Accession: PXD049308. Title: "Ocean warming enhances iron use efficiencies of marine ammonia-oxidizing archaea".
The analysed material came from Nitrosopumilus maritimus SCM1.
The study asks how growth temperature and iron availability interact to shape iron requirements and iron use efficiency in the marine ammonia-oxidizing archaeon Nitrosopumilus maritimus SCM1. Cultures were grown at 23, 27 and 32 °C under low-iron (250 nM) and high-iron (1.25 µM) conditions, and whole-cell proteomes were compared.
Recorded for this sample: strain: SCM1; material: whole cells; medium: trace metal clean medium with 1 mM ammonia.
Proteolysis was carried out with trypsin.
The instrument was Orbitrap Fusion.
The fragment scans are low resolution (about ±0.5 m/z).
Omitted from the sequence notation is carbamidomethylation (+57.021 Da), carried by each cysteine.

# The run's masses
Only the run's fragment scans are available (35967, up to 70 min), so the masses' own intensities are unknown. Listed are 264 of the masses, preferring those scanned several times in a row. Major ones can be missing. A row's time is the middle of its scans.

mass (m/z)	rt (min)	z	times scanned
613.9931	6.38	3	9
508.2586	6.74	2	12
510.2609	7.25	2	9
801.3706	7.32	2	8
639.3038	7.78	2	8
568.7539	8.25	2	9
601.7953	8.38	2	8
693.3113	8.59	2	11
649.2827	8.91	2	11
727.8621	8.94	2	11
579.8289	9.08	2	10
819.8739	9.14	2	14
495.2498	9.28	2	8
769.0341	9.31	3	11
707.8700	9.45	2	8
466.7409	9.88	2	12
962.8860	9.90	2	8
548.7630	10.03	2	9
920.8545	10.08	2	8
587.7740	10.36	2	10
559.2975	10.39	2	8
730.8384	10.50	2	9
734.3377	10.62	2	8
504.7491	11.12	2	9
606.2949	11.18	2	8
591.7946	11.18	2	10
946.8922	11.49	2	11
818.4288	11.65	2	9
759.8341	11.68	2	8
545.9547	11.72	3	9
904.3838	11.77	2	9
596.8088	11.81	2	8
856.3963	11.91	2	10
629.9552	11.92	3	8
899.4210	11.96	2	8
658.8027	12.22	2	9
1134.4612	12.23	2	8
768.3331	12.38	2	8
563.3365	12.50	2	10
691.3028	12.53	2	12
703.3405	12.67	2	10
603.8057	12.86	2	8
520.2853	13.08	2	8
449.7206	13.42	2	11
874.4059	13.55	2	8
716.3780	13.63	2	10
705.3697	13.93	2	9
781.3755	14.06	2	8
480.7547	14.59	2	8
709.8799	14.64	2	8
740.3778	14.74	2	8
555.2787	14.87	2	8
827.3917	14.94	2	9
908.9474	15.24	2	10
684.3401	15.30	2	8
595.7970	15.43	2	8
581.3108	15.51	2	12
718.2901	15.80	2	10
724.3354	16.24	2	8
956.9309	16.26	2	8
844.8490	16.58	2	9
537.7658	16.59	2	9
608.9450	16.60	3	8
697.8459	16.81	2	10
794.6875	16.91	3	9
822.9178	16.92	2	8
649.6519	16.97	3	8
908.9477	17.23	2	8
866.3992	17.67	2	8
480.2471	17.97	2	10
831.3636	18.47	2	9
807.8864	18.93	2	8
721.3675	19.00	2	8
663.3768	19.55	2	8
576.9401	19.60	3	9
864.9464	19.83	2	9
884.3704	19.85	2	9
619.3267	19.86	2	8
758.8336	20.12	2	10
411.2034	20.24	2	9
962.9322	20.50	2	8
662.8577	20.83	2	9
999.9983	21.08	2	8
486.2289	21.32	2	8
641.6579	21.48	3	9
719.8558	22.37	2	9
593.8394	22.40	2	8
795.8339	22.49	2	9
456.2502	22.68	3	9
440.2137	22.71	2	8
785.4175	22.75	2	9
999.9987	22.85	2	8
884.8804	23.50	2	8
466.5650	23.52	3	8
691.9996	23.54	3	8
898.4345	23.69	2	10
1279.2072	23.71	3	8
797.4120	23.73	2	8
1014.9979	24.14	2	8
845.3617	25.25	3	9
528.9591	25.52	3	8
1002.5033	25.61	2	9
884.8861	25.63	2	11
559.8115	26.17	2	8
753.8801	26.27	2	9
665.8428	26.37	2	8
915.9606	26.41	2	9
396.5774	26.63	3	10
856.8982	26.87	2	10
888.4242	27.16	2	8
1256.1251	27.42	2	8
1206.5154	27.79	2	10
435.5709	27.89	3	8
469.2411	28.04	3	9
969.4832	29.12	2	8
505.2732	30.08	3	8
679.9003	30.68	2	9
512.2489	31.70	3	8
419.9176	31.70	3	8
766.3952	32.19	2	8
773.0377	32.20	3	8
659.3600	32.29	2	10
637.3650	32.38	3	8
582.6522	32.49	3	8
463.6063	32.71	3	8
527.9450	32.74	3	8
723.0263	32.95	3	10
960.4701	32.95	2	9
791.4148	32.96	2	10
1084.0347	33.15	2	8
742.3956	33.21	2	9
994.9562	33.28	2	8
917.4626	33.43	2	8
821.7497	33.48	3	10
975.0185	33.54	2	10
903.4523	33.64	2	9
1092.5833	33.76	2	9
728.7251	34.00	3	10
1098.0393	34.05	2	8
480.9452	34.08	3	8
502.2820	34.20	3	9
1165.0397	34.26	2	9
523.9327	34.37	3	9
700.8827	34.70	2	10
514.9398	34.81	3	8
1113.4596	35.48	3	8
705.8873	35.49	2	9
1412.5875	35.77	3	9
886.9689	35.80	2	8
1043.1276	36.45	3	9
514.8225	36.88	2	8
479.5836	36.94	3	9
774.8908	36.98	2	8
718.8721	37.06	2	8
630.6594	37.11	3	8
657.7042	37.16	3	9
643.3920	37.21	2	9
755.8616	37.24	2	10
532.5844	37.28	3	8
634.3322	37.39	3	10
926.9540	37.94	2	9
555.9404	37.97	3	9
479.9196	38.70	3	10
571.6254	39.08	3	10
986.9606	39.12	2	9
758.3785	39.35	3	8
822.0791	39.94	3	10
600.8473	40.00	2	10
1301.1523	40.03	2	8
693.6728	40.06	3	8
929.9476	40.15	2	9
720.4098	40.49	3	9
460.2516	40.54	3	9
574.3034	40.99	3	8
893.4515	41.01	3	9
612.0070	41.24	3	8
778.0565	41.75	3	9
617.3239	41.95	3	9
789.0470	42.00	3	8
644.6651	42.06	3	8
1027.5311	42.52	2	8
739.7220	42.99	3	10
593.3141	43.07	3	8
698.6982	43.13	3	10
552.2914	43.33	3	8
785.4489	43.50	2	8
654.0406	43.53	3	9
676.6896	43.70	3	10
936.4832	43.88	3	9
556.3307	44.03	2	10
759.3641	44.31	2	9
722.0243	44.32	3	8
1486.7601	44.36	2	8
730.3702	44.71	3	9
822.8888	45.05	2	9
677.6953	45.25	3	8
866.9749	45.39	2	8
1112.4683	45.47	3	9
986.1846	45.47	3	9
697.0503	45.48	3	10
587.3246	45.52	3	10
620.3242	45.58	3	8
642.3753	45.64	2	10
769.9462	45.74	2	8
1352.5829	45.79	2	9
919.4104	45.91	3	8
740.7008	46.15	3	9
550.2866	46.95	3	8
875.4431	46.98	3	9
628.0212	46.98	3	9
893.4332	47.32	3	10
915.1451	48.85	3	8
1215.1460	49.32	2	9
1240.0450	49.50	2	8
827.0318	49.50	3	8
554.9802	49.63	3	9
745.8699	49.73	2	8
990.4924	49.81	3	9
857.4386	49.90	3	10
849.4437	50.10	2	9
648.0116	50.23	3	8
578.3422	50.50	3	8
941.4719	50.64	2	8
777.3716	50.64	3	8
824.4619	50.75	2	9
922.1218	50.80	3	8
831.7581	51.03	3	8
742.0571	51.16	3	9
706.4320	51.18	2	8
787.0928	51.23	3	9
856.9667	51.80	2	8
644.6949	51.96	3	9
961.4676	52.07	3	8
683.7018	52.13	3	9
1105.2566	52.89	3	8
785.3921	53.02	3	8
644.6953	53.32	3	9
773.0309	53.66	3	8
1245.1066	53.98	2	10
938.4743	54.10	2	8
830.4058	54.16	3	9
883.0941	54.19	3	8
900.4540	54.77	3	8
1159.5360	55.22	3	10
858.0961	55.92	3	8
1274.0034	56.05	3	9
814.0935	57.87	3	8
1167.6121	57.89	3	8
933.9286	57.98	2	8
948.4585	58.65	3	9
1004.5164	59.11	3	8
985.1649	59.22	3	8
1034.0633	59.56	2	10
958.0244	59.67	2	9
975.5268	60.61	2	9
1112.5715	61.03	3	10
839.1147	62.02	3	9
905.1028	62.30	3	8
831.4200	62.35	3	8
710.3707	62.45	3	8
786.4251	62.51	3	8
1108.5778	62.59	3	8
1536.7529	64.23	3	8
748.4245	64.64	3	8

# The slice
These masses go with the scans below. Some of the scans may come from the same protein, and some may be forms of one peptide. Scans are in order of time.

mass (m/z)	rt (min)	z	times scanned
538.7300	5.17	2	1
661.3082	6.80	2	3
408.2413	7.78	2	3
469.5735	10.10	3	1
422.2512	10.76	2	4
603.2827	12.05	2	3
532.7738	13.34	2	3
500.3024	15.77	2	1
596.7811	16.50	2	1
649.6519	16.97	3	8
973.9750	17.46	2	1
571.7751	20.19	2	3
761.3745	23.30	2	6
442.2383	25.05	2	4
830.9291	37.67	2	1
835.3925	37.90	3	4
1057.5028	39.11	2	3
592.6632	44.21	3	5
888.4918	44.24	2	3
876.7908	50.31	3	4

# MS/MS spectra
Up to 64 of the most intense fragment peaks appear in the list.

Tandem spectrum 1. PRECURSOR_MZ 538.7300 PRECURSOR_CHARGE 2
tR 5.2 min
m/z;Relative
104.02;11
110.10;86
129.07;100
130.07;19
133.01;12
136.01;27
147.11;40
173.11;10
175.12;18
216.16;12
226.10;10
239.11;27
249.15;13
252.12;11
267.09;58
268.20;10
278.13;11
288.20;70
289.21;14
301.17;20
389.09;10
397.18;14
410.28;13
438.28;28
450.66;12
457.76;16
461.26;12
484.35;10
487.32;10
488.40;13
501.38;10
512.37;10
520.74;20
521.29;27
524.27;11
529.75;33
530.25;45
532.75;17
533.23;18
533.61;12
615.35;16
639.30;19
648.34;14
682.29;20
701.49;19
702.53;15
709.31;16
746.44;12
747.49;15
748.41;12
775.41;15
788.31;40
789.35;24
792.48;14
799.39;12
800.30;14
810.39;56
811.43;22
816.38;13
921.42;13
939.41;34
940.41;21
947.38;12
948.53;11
Top hit: HETGVDCMK
Confidence: confident
Peak labels: imm(M) (104.02), y1-H2O (129.07), y1 (147.11), a2 (239.11), b2-H2O (249.15), b2 (267.09), y2 (278.13), y3 (438.28), b5 (524.27), p-H2O²⁺ (529.75), b6 (639.30), y6 (709.31), b7 (799.39), y7 (810.39), y7+i (811.43), y8-H2O (921.42), y8 (939.41), y8+i (940.41)

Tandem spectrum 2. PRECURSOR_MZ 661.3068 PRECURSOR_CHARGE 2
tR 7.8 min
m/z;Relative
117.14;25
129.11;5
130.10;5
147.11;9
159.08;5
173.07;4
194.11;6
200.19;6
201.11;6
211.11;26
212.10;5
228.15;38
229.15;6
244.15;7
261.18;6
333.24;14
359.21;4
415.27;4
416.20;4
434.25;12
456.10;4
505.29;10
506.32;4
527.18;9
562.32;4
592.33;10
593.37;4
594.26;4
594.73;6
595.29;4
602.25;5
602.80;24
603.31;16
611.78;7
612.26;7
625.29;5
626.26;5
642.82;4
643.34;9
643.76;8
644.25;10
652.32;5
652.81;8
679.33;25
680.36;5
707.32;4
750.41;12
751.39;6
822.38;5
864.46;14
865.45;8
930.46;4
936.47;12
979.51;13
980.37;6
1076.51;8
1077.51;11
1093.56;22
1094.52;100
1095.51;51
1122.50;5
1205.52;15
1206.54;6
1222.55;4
Top hit: LNSANDSMEVNK
Confidence: possible
Alternative assignments: LSNANDSMEVNK (unlikely)
The order of two neighbouring residues is in doubt.
Peak labels, taking the likeliest candidate: y1-H2O (129.11), y1 (147.11), a2 (200.19), b2-NH3 (211.11), b2 (228.15), y2-NH3 (244.15), y2 (261.18), y5-H2O (602.25), y5-NH3 (603.31), p-H2O²⁺ (652.32), y6 (707.32), y7 (822.38), y8 (936.47), y10-H2O (1076.51), y10-NH3 (1077.51), y10 (1094.52), y10+i (1095.51)

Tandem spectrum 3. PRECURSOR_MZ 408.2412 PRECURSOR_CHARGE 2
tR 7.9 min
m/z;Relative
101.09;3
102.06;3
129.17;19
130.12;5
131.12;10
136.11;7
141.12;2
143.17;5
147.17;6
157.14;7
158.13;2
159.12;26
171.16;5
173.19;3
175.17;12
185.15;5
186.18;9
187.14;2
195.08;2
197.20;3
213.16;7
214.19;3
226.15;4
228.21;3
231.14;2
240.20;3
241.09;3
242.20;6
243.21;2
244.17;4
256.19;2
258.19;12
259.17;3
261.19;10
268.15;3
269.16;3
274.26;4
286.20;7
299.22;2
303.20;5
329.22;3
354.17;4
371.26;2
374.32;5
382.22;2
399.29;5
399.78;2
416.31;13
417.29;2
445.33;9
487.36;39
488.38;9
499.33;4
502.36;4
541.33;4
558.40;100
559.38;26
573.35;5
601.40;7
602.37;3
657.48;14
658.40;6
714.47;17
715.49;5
Top hit: TGVAALQR
Confidence: confident
Peak labels: a2 (131.12), b2-H2O (141.12), y1-H2O (157.14), b2 (159.12), y1 (175.17), b3-H2O (240.20), b3 (258.19), y2-NH3 (286.20), y2 (303.20), b4 (329.22), b5-H2O (382.22), y3 (416.31), y3+i (417.29), y4 (487.36), y4+i (488.38), y5-NH3 (541.33), y5 (558.40), y5+i (559.38), y6 (657.48), y6+i (658.40), y7 (714.47), y7+i (715.49)

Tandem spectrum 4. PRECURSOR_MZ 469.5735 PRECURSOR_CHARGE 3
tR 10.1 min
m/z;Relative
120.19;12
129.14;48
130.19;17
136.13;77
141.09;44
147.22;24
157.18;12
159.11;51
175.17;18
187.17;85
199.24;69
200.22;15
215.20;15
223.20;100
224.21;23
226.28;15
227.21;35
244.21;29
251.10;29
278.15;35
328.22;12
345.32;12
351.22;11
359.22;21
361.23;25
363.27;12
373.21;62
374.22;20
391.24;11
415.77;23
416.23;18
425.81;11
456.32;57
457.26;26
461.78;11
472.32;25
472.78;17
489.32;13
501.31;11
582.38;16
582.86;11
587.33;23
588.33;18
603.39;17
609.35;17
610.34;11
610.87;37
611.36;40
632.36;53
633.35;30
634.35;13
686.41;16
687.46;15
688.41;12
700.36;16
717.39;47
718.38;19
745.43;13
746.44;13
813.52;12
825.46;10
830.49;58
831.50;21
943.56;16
Top hit: GEGGYLLNNKGER
Confidence: confident
Peak labels: imm(Y) (136.13), y1-H2O (157.18), a2 (159.11), y1 (175.17), b2 (187.17), b3 (244.21), y6²⁺ (359.22), y3 (361.23), y7²⁺ (415.77), y8²⁺ or y4-NH3 (472.32), y4 (489.32), y10²⁺ (582.38), y5 (603.39), y11²⁺ (610.87), y6-NH3 (700.36), y6 (717.39), y6+i (718.38), y7 (830.49), y7+i (831.50), y8 (943.56)

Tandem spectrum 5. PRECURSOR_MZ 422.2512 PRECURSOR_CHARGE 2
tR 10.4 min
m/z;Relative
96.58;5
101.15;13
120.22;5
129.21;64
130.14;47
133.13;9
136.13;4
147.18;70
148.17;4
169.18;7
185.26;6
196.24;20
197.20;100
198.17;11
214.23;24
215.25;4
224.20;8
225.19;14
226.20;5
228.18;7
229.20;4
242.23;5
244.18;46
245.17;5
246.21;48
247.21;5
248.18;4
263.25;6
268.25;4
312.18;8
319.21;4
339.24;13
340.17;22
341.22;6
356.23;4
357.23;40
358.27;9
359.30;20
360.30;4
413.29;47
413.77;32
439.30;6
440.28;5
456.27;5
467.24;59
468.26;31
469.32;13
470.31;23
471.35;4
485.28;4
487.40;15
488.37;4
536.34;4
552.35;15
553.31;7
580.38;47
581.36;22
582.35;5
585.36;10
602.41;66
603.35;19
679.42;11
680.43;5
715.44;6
Top hit: QIDQIVK
Confidence: confident
Peak labels: a1 (101.15), y1-H2O (129.21), y1 (147.18), a2 (214.23), b2-H2O (224.20), b2-NH3 (225.19), y2-H2O (228.18), b2 (242.23), y4²⁺ (244.18), y2 (246.21), b3-H2O (339.24), b3-NH3 (340.17), b3 (357.23), b3+i (358.27), y3 (359.30), y3+i (360.30), p-H2O²⁺ (413.29), b4-H2O (467.24), y4-NH3 (470.31), y4-NH3+i (471.35), b4 (485.28), y4 (487.40), y4+i (488.37), b5-H2O (580.38), y5-NH3 (585.36), y5 (602.41), y5+i (603.35), b6-H2O (679.42), y6 (715.44)

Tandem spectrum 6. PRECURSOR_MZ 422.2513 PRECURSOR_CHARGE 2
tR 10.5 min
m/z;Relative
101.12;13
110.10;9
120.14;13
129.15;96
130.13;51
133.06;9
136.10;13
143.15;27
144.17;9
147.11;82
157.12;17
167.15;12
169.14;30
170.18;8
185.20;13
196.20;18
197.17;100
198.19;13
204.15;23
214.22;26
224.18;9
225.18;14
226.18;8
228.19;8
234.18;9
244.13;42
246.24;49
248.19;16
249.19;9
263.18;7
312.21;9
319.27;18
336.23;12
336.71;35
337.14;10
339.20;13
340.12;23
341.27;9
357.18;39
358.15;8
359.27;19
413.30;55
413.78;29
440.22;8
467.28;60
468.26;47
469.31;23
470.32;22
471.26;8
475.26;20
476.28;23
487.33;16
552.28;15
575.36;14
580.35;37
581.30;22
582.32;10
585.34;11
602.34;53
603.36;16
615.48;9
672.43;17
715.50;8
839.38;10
The same precursor as scan 5 and at about the same time. Recurring here: scan 5's b3, y1, y2, y3, y4, y4²⁺, y5 and y6.
Top hit: QIDQIVK
Confidence: confident
Peak labels: a1 (101.12), y1-H2O (129.15), y1 (147.11), a2 (214.22), b2-H2O (224.18), b2-NH3 (225.18), y2-H2O (228.19), y4²⁺ (244.13), y2 (246.24), b3-H2O (339.20), b3-NH3 (340.12), b3 (357.18), y3 (359.27), p-H2O²⁺ (413.30), b4-H2O (467.28), y4 (487.33), b5-H2O (580.35), y5-NH3 (585.34), y5 (602.34), y5+i (603.36), y6 (715.50)

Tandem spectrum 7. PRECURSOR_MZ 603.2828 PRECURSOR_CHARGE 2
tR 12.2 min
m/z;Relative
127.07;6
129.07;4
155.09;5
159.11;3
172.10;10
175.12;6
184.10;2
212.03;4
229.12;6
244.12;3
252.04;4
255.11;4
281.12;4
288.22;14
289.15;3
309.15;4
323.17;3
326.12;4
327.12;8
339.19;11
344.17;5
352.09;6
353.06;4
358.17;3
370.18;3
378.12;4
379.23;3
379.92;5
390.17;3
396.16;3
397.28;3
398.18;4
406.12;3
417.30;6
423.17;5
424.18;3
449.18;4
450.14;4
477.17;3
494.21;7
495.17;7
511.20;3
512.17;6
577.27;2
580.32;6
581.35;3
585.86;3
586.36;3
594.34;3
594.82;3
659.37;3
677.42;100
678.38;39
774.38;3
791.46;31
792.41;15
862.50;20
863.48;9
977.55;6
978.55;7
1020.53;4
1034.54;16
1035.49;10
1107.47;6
Top hit: GNGDANPYEIR
Confidence: confident
Peak labels: b2-NH3 (155.09), b2 (172.10), y1 (175.12), b3-NH3 (212.03), b3 (229.12), y2 (288.22), b4-H2O (326.12), b4-NH3 (327.12), y5²⁺ (339.19), b4 (344.17), b5-H2O (397.28), b5-NH3 (398.18), y3 (417.30), b6-H2O (511.20), b6-NH3 (512.17), y4 (580.32), p-H2O²⁺ (594.34), y5-H2O (659.37), y5 (677.42), y5+i (678.38), y6-NH3 (774.38), y6 (791.46), y6+i (792.41), y7 (862.50), y7+i (863.48), y8 (977.55), y9 (1034.54), y9+i (1035.49)

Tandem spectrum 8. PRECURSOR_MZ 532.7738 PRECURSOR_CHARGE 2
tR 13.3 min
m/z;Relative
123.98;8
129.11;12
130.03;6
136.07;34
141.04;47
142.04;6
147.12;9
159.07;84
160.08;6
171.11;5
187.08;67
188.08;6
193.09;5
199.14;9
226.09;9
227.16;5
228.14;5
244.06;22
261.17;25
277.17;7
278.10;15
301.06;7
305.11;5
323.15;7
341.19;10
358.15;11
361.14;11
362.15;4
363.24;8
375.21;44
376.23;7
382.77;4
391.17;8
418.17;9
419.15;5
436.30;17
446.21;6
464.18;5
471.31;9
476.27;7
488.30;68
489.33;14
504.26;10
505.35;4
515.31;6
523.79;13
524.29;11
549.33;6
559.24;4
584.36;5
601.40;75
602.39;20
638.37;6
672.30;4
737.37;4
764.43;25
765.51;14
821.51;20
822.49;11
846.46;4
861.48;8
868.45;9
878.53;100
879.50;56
Relative to scan 4, the neutral mass is about 342.17 Da lighter. Recurring here: that scan's b2 and b3. Shifted by that mass: scan 4's y4 to 147.12 (y1 here), y5 to 261.17 (y2 here), y6 to 375.21 (y3 here), y7 to 488.30 (y4 here), y8 to 601.40 (y5 here).
Top hit: GEGGYLLNNK
Confidence: confident
Peak labels: y1-H2O (129.11), imm(Y) (136.07), y1 (147.12), a2 (159.07), b2 (187.08), b3-H2O (226.09), b3 (244.06), y2 (261.17), b4 (301.06), y3-NH3 (358.15), y3 (375.21), y3+i (376.23), y6²⁺ (382.77), b5-H2O (446.21), b5 (464.18), y4-NH3 (471.31), y4 (488.30), y4+i (489.33), y9²⁺ (504.26), p-H2O²⁺ (523.79), a6 (549.33), b6-H2O (559.24), y5-NH3 (584.36), y5 (601.40), y5+i (602.39), b7-H2O (672.30), y6 (764.43), y6+i (765.51), y7 (821.51), y7+i (822.49), y8-NH3 (861.48), y8 (878.53), y8+i (879.50)

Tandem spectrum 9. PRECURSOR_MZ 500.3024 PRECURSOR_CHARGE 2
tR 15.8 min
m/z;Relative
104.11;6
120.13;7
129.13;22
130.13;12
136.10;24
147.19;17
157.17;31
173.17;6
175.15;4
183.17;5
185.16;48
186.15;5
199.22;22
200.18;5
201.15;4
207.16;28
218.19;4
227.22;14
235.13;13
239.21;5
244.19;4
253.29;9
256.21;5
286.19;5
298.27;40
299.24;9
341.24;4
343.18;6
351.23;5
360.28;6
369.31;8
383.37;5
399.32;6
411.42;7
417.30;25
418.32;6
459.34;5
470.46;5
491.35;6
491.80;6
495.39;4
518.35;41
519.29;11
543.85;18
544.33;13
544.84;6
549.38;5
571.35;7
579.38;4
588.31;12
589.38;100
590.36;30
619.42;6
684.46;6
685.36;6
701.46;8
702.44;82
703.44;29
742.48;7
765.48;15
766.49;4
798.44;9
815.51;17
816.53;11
Top hit: ALIIATGGAGR
Confidence: confident
Peak labels: a2 or y1-H2O (157.17), y1 (175.15), b2 (185.16), b3 (298.27), y4-NH3 (343.18), y4 (360.28), a4 (383.37), b4 (411.42), y5 (417.30), y5+i (418.32), p-H2O²⁺ (491.35), y6 (518.35), y6+i (519.29), y7-H2O (571.35), y7 (589.38), y7+i (590.36), y8-H2O (684.46), y8-NH3 (685.36), y8 (702.44), y8+i (703.44), y9-NH3 (798.44), y9 (815.51), y9+i (816.53)

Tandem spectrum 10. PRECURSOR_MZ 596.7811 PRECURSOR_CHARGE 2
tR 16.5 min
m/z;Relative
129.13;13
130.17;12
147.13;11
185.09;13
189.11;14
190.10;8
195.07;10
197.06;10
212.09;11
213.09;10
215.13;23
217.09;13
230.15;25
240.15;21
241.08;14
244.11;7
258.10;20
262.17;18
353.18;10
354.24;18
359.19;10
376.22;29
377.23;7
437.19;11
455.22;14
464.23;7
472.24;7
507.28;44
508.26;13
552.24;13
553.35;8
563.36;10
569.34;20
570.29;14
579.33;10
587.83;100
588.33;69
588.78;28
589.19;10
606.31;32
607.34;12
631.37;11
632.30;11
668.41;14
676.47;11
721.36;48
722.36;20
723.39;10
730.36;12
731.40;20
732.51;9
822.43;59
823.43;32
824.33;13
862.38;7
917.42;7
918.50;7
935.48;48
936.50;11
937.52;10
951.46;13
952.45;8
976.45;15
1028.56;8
Top hit: QELTDVMNDK
Confidence: confident
Peak labels: y1-H2O (129.13), y1 (147.13), a2 (230.15), b2-H2O (240.15), y2-H2O (244.11), b2 (258.10), y2 (262.17), b3-H2O (353.18), b3-NH3 (354.24), y3-NH3 (359.19), y3 (376.22), y3+i (377.23), b4-NH3 (455.22), b4 (472.24), y4 (507.28), y4+i (508.26), b5-H2O (569.34), p-H2O²⁺ (587.83), y5 (606.31), y5+i (607.34), b6-H2O (668.41), y6 (721.36), y6+i (722.36), y7 (822.43), y7+i (823.43), y8-H2O (917.42), y8-NH3 (918.50), y8 (935.48), y8+i (936.50), b9-H2O (1028.56)

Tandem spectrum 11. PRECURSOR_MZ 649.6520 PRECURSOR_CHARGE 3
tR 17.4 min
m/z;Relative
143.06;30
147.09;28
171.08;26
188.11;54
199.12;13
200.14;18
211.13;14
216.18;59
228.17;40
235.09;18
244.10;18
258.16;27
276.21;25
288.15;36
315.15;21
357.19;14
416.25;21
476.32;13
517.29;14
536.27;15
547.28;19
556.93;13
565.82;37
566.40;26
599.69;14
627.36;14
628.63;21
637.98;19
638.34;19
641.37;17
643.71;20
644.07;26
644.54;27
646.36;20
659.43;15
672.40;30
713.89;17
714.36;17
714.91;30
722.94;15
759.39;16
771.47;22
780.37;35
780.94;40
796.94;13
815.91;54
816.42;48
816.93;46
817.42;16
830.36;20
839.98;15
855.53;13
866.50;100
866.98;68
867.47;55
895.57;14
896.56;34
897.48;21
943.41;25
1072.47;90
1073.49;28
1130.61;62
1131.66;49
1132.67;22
Top hit: NTTADQWPHHLVAAEEK
Confidence: confident
Peak labels: y1 (147.09), a2 (188.11), b2-NH3 (199.12), b2 (216.18), y2-H2O (258.16), y2 (276.21), y4 (476.32), y9²⁺ or b9-H2O²⁺ (517.29), y5 (547.28), y10²⁺ (565.82), p-H2O³⁺ (643.71), y6 (646.36), y12²⁺ (722.94), y7 (759.39), y13²⁺ (780.37), y14²⁺ (815.91), y15²⁺ (866.50), y8 (896.56), y8+i (897.48), y10 (1130.61), y10+i (1131.66)

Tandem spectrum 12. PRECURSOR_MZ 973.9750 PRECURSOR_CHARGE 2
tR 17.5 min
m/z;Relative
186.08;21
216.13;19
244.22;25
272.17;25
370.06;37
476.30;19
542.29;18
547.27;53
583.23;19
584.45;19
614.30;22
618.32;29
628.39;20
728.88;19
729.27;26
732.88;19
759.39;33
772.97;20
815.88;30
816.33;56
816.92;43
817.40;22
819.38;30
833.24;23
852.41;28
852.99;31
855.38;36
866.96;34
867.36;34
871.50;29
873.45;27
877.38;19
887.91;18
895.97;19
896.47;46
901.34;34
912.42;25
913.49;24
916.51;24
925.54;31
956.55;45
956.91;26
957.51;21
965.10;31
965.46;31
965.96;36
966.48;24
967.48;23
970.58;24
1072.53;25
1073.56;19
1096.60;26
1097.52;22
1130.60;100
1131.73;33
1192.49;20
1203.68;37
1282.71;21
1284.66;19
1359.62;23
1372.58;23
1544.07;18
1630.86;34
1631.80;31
The same neutral mass as scan 11, at another charge and at about the same time. Recurring here: that scan's b2, y4, y5, y7, y8, y10 and y14²⁺.
Top hit: NTTADQWPHHLVAAEEK
Confidence: confident
Peak labels: b2 (216.13), y4 (476.30), y5 (547.27), b6-NH3 (614.30), y6-H2O (628.39), y7 (759.39), y14²⁺ (816.33), y8 (896.47), p-H2O²⁺ (965.10), p-NH3²⁺ (965.96), y10 (1130.60), y10+i (1131.73), b11-NH3 (1284.66), y14 (1630.86), y14+i (1631.80)

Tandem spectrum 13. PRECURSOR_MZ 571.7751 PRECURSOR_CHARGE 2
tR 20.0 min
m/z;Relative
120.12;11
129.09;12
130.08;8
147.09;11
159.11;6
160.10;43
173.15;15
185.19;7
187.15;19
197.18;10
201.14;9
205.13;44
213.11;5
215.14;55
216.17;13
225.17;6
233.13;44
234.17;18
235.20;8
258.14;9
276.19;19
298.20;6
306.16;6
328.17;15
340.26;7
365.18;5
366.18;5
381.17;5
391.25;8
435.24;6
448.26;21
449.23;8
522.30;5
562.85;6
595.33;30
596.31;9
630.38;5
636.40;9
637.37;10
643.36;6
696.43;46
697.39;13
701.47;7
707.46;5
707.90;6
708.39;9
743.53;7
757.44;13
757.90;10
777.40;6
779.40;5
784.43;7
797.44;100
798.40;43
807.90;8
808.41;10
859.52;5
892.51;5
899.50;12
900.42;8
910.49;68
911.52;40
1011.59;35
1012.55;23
Top hit: MTITTFGDEK
Confidence: confident
Peak labels: imm(F) (120.12), y1-H2O (129.09), y1 (147.09), a2 (205.13), b2-H2O (215.14), b2 (233.13), y2-H2O (258.14), y2 (276.19), y5²⁺ (298.20), b3-H2O (328.17), y3 (391.25), y4 (448.26), y4+i (449.23), p-H2O²⁺ (562.85), y5 (595.33), y5+i (596.31), y6 (696.43), y6+i (697.39), y7-H2O (779.40), y7 (797.44), y7+i (798.40), y8-H2O (892.51), y8 (910.49), y8+i (911.52), y9 (1011.59), y9+i (1012.55)

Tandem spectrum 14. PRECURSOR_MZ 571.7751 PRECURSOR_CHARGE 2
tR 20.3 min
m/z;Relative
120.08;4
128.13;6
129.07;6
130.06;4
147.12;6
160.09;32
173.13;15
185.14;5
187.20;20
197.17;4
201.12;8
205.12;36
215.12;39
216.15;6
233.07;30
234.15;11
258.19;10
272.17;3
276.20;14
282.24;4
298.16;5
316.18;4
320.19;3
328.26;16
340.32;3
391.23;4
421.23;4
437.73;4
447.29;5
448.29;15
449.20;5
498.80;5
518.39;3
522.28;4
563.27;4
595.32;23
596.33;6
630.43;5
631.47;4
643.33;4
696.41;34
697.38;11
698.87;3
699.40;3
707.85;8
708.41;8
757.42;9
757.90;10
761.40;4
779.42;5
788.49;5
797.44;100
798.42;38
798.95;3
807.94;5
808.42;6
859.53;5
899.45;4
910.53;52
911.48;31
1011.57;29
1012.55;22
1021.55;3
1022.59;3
The same precursor as scan 13 and at about the same time. Recurring here: that scan's y3, y4, y5, y5²⁺, y6, y7, y8 and y9.
Top hit: MTITTFGDEK
Confidence: confident
Peak labels: imm(F) (120.08), y1 (147.12), a2 (205.12), b2-H2O (215.12), b2 (233.07), y2-H2O (258.19), y2 (276.20), y5²⁺ (298.16), b3-H2O (328.26), y3 (391.23), b4 (447.29), y4 (448.29), y4+i (449.20), y5 (595.32), y5+i (596.33), y6 (696.41), y6+i (697.38), y7-H2O (779.42), y7 (797.44), y7+i (798.42), y8 (910.53), y8+i (911.48), y9 (1011.57), y9+i (1012.55)

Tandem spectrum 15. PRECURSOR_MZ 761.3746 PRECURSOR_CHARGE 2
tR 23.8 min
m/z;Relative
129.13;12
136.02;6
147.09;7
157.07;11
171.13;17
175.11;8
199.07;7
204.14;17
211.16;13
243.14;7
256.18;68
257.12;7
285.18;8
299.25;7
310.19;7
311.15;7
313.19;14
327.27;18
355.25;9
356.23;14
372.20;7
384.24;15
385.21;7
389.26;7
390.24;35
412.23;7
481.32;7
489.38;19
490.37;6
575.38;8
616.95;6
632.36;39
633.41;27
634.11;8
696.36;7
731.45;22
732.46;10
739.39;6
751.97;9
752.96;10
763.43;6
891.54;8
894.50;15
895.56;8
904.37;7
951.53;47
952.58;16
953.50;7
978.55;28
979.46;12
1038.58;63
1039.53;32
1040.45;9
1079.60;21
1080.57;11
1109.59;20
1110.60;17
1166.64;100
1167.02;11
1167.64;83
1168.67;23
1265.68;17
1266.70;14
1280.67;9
Top hit: LGANSTSECIVWGK
Confidence: confident
Peak labels: y1-H2O (129.13), y1 (147.09), b2 (171.13), y2 (204.14), b4 (356.23), y3-H2O (372.20), y3 (390.24), y4 (489.38), y4+i (490.37), y7 (891.54), y8 (978.55), y8+i (979.46), y9 (1079.60), y9+i (1080.57), y10 (1166.64), y11 (1280.67)

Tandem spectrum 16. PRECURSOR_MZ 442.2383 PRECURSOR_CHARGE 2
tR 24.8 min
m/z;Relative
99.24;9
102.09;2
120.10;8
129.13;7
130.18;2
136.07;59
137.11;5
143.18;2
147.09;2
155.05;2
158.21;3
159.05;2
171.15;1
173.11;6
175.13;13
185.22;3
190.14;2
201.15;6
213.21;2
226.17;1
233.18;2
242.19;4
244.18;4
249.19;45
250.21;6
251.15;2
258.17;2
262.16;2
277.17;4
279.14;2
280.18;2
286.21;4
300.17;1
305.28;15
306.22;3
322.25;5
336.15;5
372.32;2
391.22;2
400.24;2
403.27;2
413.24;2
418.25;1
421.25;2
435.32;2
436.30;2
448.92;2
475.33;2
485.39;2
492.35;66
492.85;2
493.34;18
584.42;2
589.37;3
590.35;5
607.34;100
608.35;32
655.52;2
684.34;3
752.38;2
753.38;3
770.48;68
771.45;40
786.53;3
Top hit: IYDGIFR
Confidence: confident
Peak labels: imm(F) (120.10), imm(Y) (136.07), y1-NH3 (158.21), y1 (175.13), a2 (249.19), b2 (277.17), y2-NH3 (305.28), y2 (322.25), y3 (435.32), y4-NH3 (475.33), y4 (492.35), y5-H2O (589.37), y5-NH3 (590.35), y5 (607.34), y5+i (608.35), y6-NH3 (753.38), y6 (770.48), y6+i (771.45)

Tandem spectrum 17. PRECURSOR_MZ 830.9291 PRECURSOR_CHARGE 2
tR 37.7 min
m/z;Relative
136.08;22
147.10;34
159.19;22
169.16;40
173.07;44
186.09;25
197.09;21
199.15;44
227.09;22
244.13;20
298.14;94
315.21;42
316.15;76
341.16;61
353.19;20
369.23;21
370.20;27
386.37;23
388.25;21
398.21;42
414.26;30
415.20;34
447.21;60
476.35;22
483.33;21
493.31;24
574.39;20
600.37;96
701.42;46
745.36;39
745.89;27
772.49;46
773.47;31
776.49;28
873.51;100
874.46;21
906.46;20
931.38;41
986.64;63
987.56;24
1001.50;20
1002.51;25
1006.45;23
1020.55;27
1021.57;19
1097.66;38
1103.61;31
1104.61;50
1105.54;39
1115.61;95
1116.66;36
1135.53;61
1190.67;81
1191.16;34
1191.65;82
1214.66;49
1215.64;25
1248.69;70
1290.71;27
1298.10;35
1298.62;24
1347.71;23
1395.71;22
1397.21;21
Top hit: DSIMVELTATPDQIK
Confidence: confident
Peak labels: y1 (147.10), b2-NH3 (186.09), b3-H2O (298.14), b3 (316.15), y3-H2O (370.20), y3 (388.25), b4 (447.21), y5 (600.37), y6 (701.42), y7 (772.49), y8 (873.51), y8+i (874.46), y9 (986.64), y9+i (987.56), y10 (1115.61), y10+i (1116.66), y11 (1214.66), y11+i (1215.64)

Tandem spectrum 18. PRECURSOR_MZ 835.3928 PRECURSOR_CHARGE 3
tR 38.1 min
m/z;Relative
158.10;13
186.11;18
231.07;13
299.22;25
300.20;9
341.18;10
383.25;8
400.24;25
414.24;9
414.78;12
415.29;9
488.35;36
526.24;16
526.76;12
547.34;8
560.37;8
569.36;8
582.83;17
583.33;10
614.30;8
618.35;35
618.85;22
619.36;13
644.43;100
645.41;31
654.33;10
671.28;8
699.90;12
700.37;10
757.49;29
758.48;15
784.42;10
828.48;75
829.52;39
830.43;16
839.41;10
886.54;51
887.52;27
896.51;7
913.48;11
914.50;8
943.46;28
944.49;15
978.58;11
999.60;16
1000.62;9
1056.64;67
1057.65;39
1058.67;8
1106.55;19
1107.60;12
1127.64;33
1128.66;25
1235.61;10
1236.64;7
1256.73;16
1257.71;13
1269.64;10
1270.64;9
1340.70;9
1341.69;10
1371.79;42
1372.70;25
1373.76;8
Top hit: DDANFLHHTLAYYDPNEPIMK
Confidence: confident
Peak labels: b2 (231.07), y7²⁺ (414.78), y4 (488.35), b9²⁺ (526.24), b10²⁺ (582.83), b11²⁺ (618.35), y11²⁺ (671.28), b12²⁺ (699.90), y7 (828.48), y7+i (829.52), y8 (943.46), y9 (1106.55), y9+i (1107.60), b11 (1235.61), b11+i (1236.64), y10 (1269.64), y10+i (1270.64), y11 (1340.70)

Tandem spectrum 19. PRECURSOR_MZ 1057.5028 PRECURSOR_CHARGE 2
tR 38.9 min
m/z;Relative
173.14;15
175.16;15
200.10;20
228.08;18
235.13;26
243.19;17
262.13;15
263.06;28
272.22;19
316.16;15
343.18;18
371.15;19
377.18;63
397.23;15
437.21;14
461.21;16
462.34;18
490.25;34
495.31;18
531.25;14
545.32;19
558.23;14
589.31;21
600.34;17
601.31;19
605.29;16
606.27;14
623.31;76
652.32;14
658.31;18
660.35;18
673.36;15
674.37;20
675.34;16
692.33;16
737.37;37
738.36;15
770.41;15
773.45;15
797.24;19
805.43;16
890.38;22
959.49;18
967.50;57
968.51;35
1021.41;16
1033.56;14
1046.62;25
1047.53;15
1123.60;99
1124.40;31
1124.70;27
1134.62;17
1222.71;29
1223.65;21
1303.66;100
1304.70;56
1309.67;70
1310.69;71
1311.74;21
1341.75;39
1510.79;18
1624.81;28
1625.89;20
Top hit: DFNIDSISVGVTENPEYSK
Confidence: confident
Peak labels: a2 (235.13), b2 (263.06), b3 (377.18), y3 (397.23), a4 (462.34), b4 (490.25), b5 (605.29), y5 (623.31), b6-H2O (674.37), b6 (692.33), y6 (737.37), y6+i (738.36), b7 (805.43), y8 (967.50), y8+i (968.51), y10 (1123.60), y11 (1222.71), y11+i (1223.65), y12 (1309.67), y12+i (1310.69), y15 (1624.81), y15+i (1625.89)

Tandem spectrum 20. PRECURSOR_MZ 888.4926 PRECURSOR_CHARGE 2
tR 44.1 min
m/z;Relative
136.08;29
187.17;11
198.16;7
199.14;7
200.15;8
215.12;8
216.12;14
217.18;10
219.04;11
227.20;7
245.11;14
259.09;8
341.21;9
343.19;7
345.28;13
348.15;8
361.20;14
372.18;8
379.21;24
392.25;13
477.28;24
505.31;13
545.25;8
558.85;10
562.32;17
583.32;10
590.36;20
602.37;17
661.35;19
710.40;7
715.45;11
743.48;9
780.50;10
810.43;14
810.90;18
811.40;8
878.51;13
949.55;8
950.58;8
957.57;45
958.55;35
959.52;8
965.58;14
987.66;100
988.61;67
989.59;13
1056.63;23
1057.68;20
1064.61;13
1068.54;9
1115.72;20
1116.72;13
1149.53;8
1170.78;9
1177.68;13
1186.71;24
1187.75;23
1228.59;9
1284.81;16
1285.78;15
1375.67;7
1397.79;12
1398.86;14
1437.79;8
Top hit: AFEELAKPFGILDVAR
Confidence: confident
Peak labels: b2 (219.04), y3 (345.28), b3 (348.15), b4 (477.28), a5 (562.32), b5 (590.36), b11²⁺ (602.37), b6 (661.35), y7 (743.48), y9 (987.66), y9+i (988.61), y10 (1115.72), y10+i (1116.72), y11 (1186.71), y11+i (1187.75)

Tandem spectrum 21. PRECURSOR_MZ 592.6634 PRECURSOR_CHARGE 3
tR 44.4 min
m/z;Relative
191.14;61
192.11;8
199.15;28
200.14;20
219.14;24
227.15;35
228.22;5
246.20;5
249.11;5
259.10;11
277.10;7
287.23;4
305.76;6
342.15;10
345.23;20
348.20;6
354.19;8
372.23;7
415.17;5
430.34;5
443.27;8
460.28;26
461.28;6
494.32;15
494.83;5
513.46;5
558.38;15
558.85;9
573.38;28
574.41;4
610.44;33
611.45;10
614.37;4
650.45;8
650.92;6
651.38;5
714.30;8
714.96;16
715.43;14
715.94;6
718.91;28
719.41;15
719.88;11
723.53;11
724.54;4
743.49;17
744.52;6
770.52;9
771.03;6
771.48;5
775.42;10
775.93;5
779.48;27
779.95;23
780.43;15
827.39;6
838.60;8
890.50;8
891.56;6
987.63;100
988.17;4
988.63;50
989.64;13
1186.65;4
Same neutral mass as scan 20, at another charge and at about the same time. The peaks in common include scan 20's b2, b3, y3, y7 and y9.
Top hit: AFEELAKPFGILDVAR
Confidence: confident
Peak labels: a2 (191.14), b2 (219.14), y2 (246.20), y5²⁺ (287.23), y3 (345.23), b3 (348.20), y7²⁺ (372.23), y4-NH3 (443.27), y4 (460.28), y4+i (461.28), y9²⁺ (494.32), y10²⁺ (558.38), y5 (573.38), y5+i (574.41), y13²⁺ (714.96), y7 (743.49), y7+i (744.52), y14-H2O²⁺ (770.52), y14²⁺ (779.48), y8 (890.50), y8+i (891.56), y9 (987.63)

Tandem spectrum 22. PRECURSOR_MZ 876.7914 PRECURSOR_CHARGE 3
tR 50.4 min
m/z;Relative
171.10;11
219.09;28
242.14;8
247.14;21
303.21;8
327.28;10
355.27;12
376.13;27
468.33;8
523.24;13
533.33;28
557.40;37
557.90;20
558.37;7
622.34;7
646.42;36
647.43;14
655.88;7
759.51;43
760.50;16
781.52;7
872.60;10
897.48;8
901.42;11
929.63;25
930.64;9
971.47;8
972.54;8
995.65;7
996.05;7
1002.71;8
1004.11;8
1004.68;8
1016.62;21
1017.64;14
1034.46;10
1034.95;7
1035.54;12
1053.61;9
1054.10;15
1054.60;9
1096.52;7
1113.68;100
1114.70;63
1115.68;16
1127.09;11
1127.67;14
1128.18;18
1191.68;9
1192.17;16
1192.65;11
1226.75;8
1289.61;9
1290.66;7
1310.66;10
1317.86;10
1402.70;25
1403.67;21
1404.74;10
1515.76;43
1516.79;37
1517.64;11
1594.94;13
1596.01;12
Top hit: DMEFVQFHPTGILPSGILITEGAR
Confidence: confident
Peak labels: a2 (219.09), b2 (247.14), y3 (303.21), b3 (376.13), b4 (523.24), y5 (533.33), y11²⁺ (557.40), b5 (622.34), y6 (646.42), y6+i (647.43), y7 (759.51), y7+i (760.50), y8 (872.60), b7 (897.48), y9 (929.63), y9+i (930.64), y19²⁺ (1004.11), y10 (1016.62), y10+i (1017.64), b8 (1034.46), y20²⁺ (1053.61), y11 (1113.68), y11+i (1114.70), y21²⁺ (1127.09), y22²⁺ (1191.68), y12 (1226.75), b11 (1289.61), b11+i (1290.66), b12 (1402.70), b12+i (1403.67), b13 (1515.76), b13+i (1516.79), y16 (1594.94), y16+i (1596.01)

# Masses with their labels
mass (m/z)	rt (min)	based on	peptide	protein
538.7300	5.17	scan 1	HETGVDCMK	succinate dehydrogenase (A9A326)
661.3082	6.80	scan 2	LNSANDSMEVNK (only a guess)	-
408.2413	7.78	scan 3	TGVAALQR	Acetolactate synthase small subunit (A9A4I9)
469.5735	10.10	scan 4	GEGGYLLNNKGER	succinate dehydrogenase (A9A326)
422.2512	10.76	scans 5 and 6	QIDQIVK	Acetolactate synthase small subunit (A9A4I9)
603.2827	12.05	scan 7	GNGDANPYEIR	succinate dehydrogenase (A9A326)
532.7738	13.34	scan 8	GEGGYLLNNK	succinate dehydrogenase (A9A326)
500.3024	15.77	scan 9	ALIIATGGAGR	succinate dehydrogenase (A9A326)
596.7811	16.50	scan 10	QELTDVMNDK	succinate dehydrogenase (A9A326)
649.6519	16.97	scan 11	NTTADQWPHHLVAAEEK	succinate dehydrogenase (A9A326)
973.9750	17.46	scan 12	NTTADQWPHHLVAAEEK	succinate dehydrogenase (A9A326)
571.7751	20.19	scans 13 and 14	MTITTFGDEK	Acetolactate synthase small subunit (A9A4I9)
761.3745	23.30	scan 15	LGANSTSECIVWGK	succinate dehydrogenase (A9A326)
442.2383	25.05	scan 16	IYDGIFR	succinate dehydrogenase (A9A326)
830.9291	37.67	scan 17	DSIMVELTATPDQIK	Acetolactate synthase small subunit (A9A4I9)
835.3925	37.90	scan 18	DDANFLHHTLAYYDPNEPIMK	succinate dehydrogenase (A9A326)
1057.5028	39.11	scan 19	DFNIDSISVGVTENPEYSK	Acetolactate synthase small subunit (A9A4I9)
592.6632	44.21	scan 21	AFEELAKPFGILDVAR	Acetolactate synthase small subunit (A9A4I9)
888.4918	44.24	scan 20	AFEELAKPFGILDVAR	Acetolactate synthase small subunit (A9A4I9)
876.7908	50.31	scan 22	DMEFVQFHPTGILPSGILITEGAR	succinate dehydrogenase (A9A326)

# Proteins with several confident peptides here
- Scans 1, 4, 7, 8, 9, 10, 11, 12, 15, 16, 18 and 22: 11 peptides of succinate dehydrogenase (Nmar_0258, A9A326). These scans cover residues 191-201, 229-265, 299-307, 385-398, 411-427, 429-456 and 534-554 of its 570 residues.
- Scans 3, 5, 6, 13, 14, 17, 19, 20 and 21: 6 peptides of Acetolactate synthase small subunit (Nmar_1071, A9A4I9). These scans cover residues 27-62 and 119-157 of its 161 residues.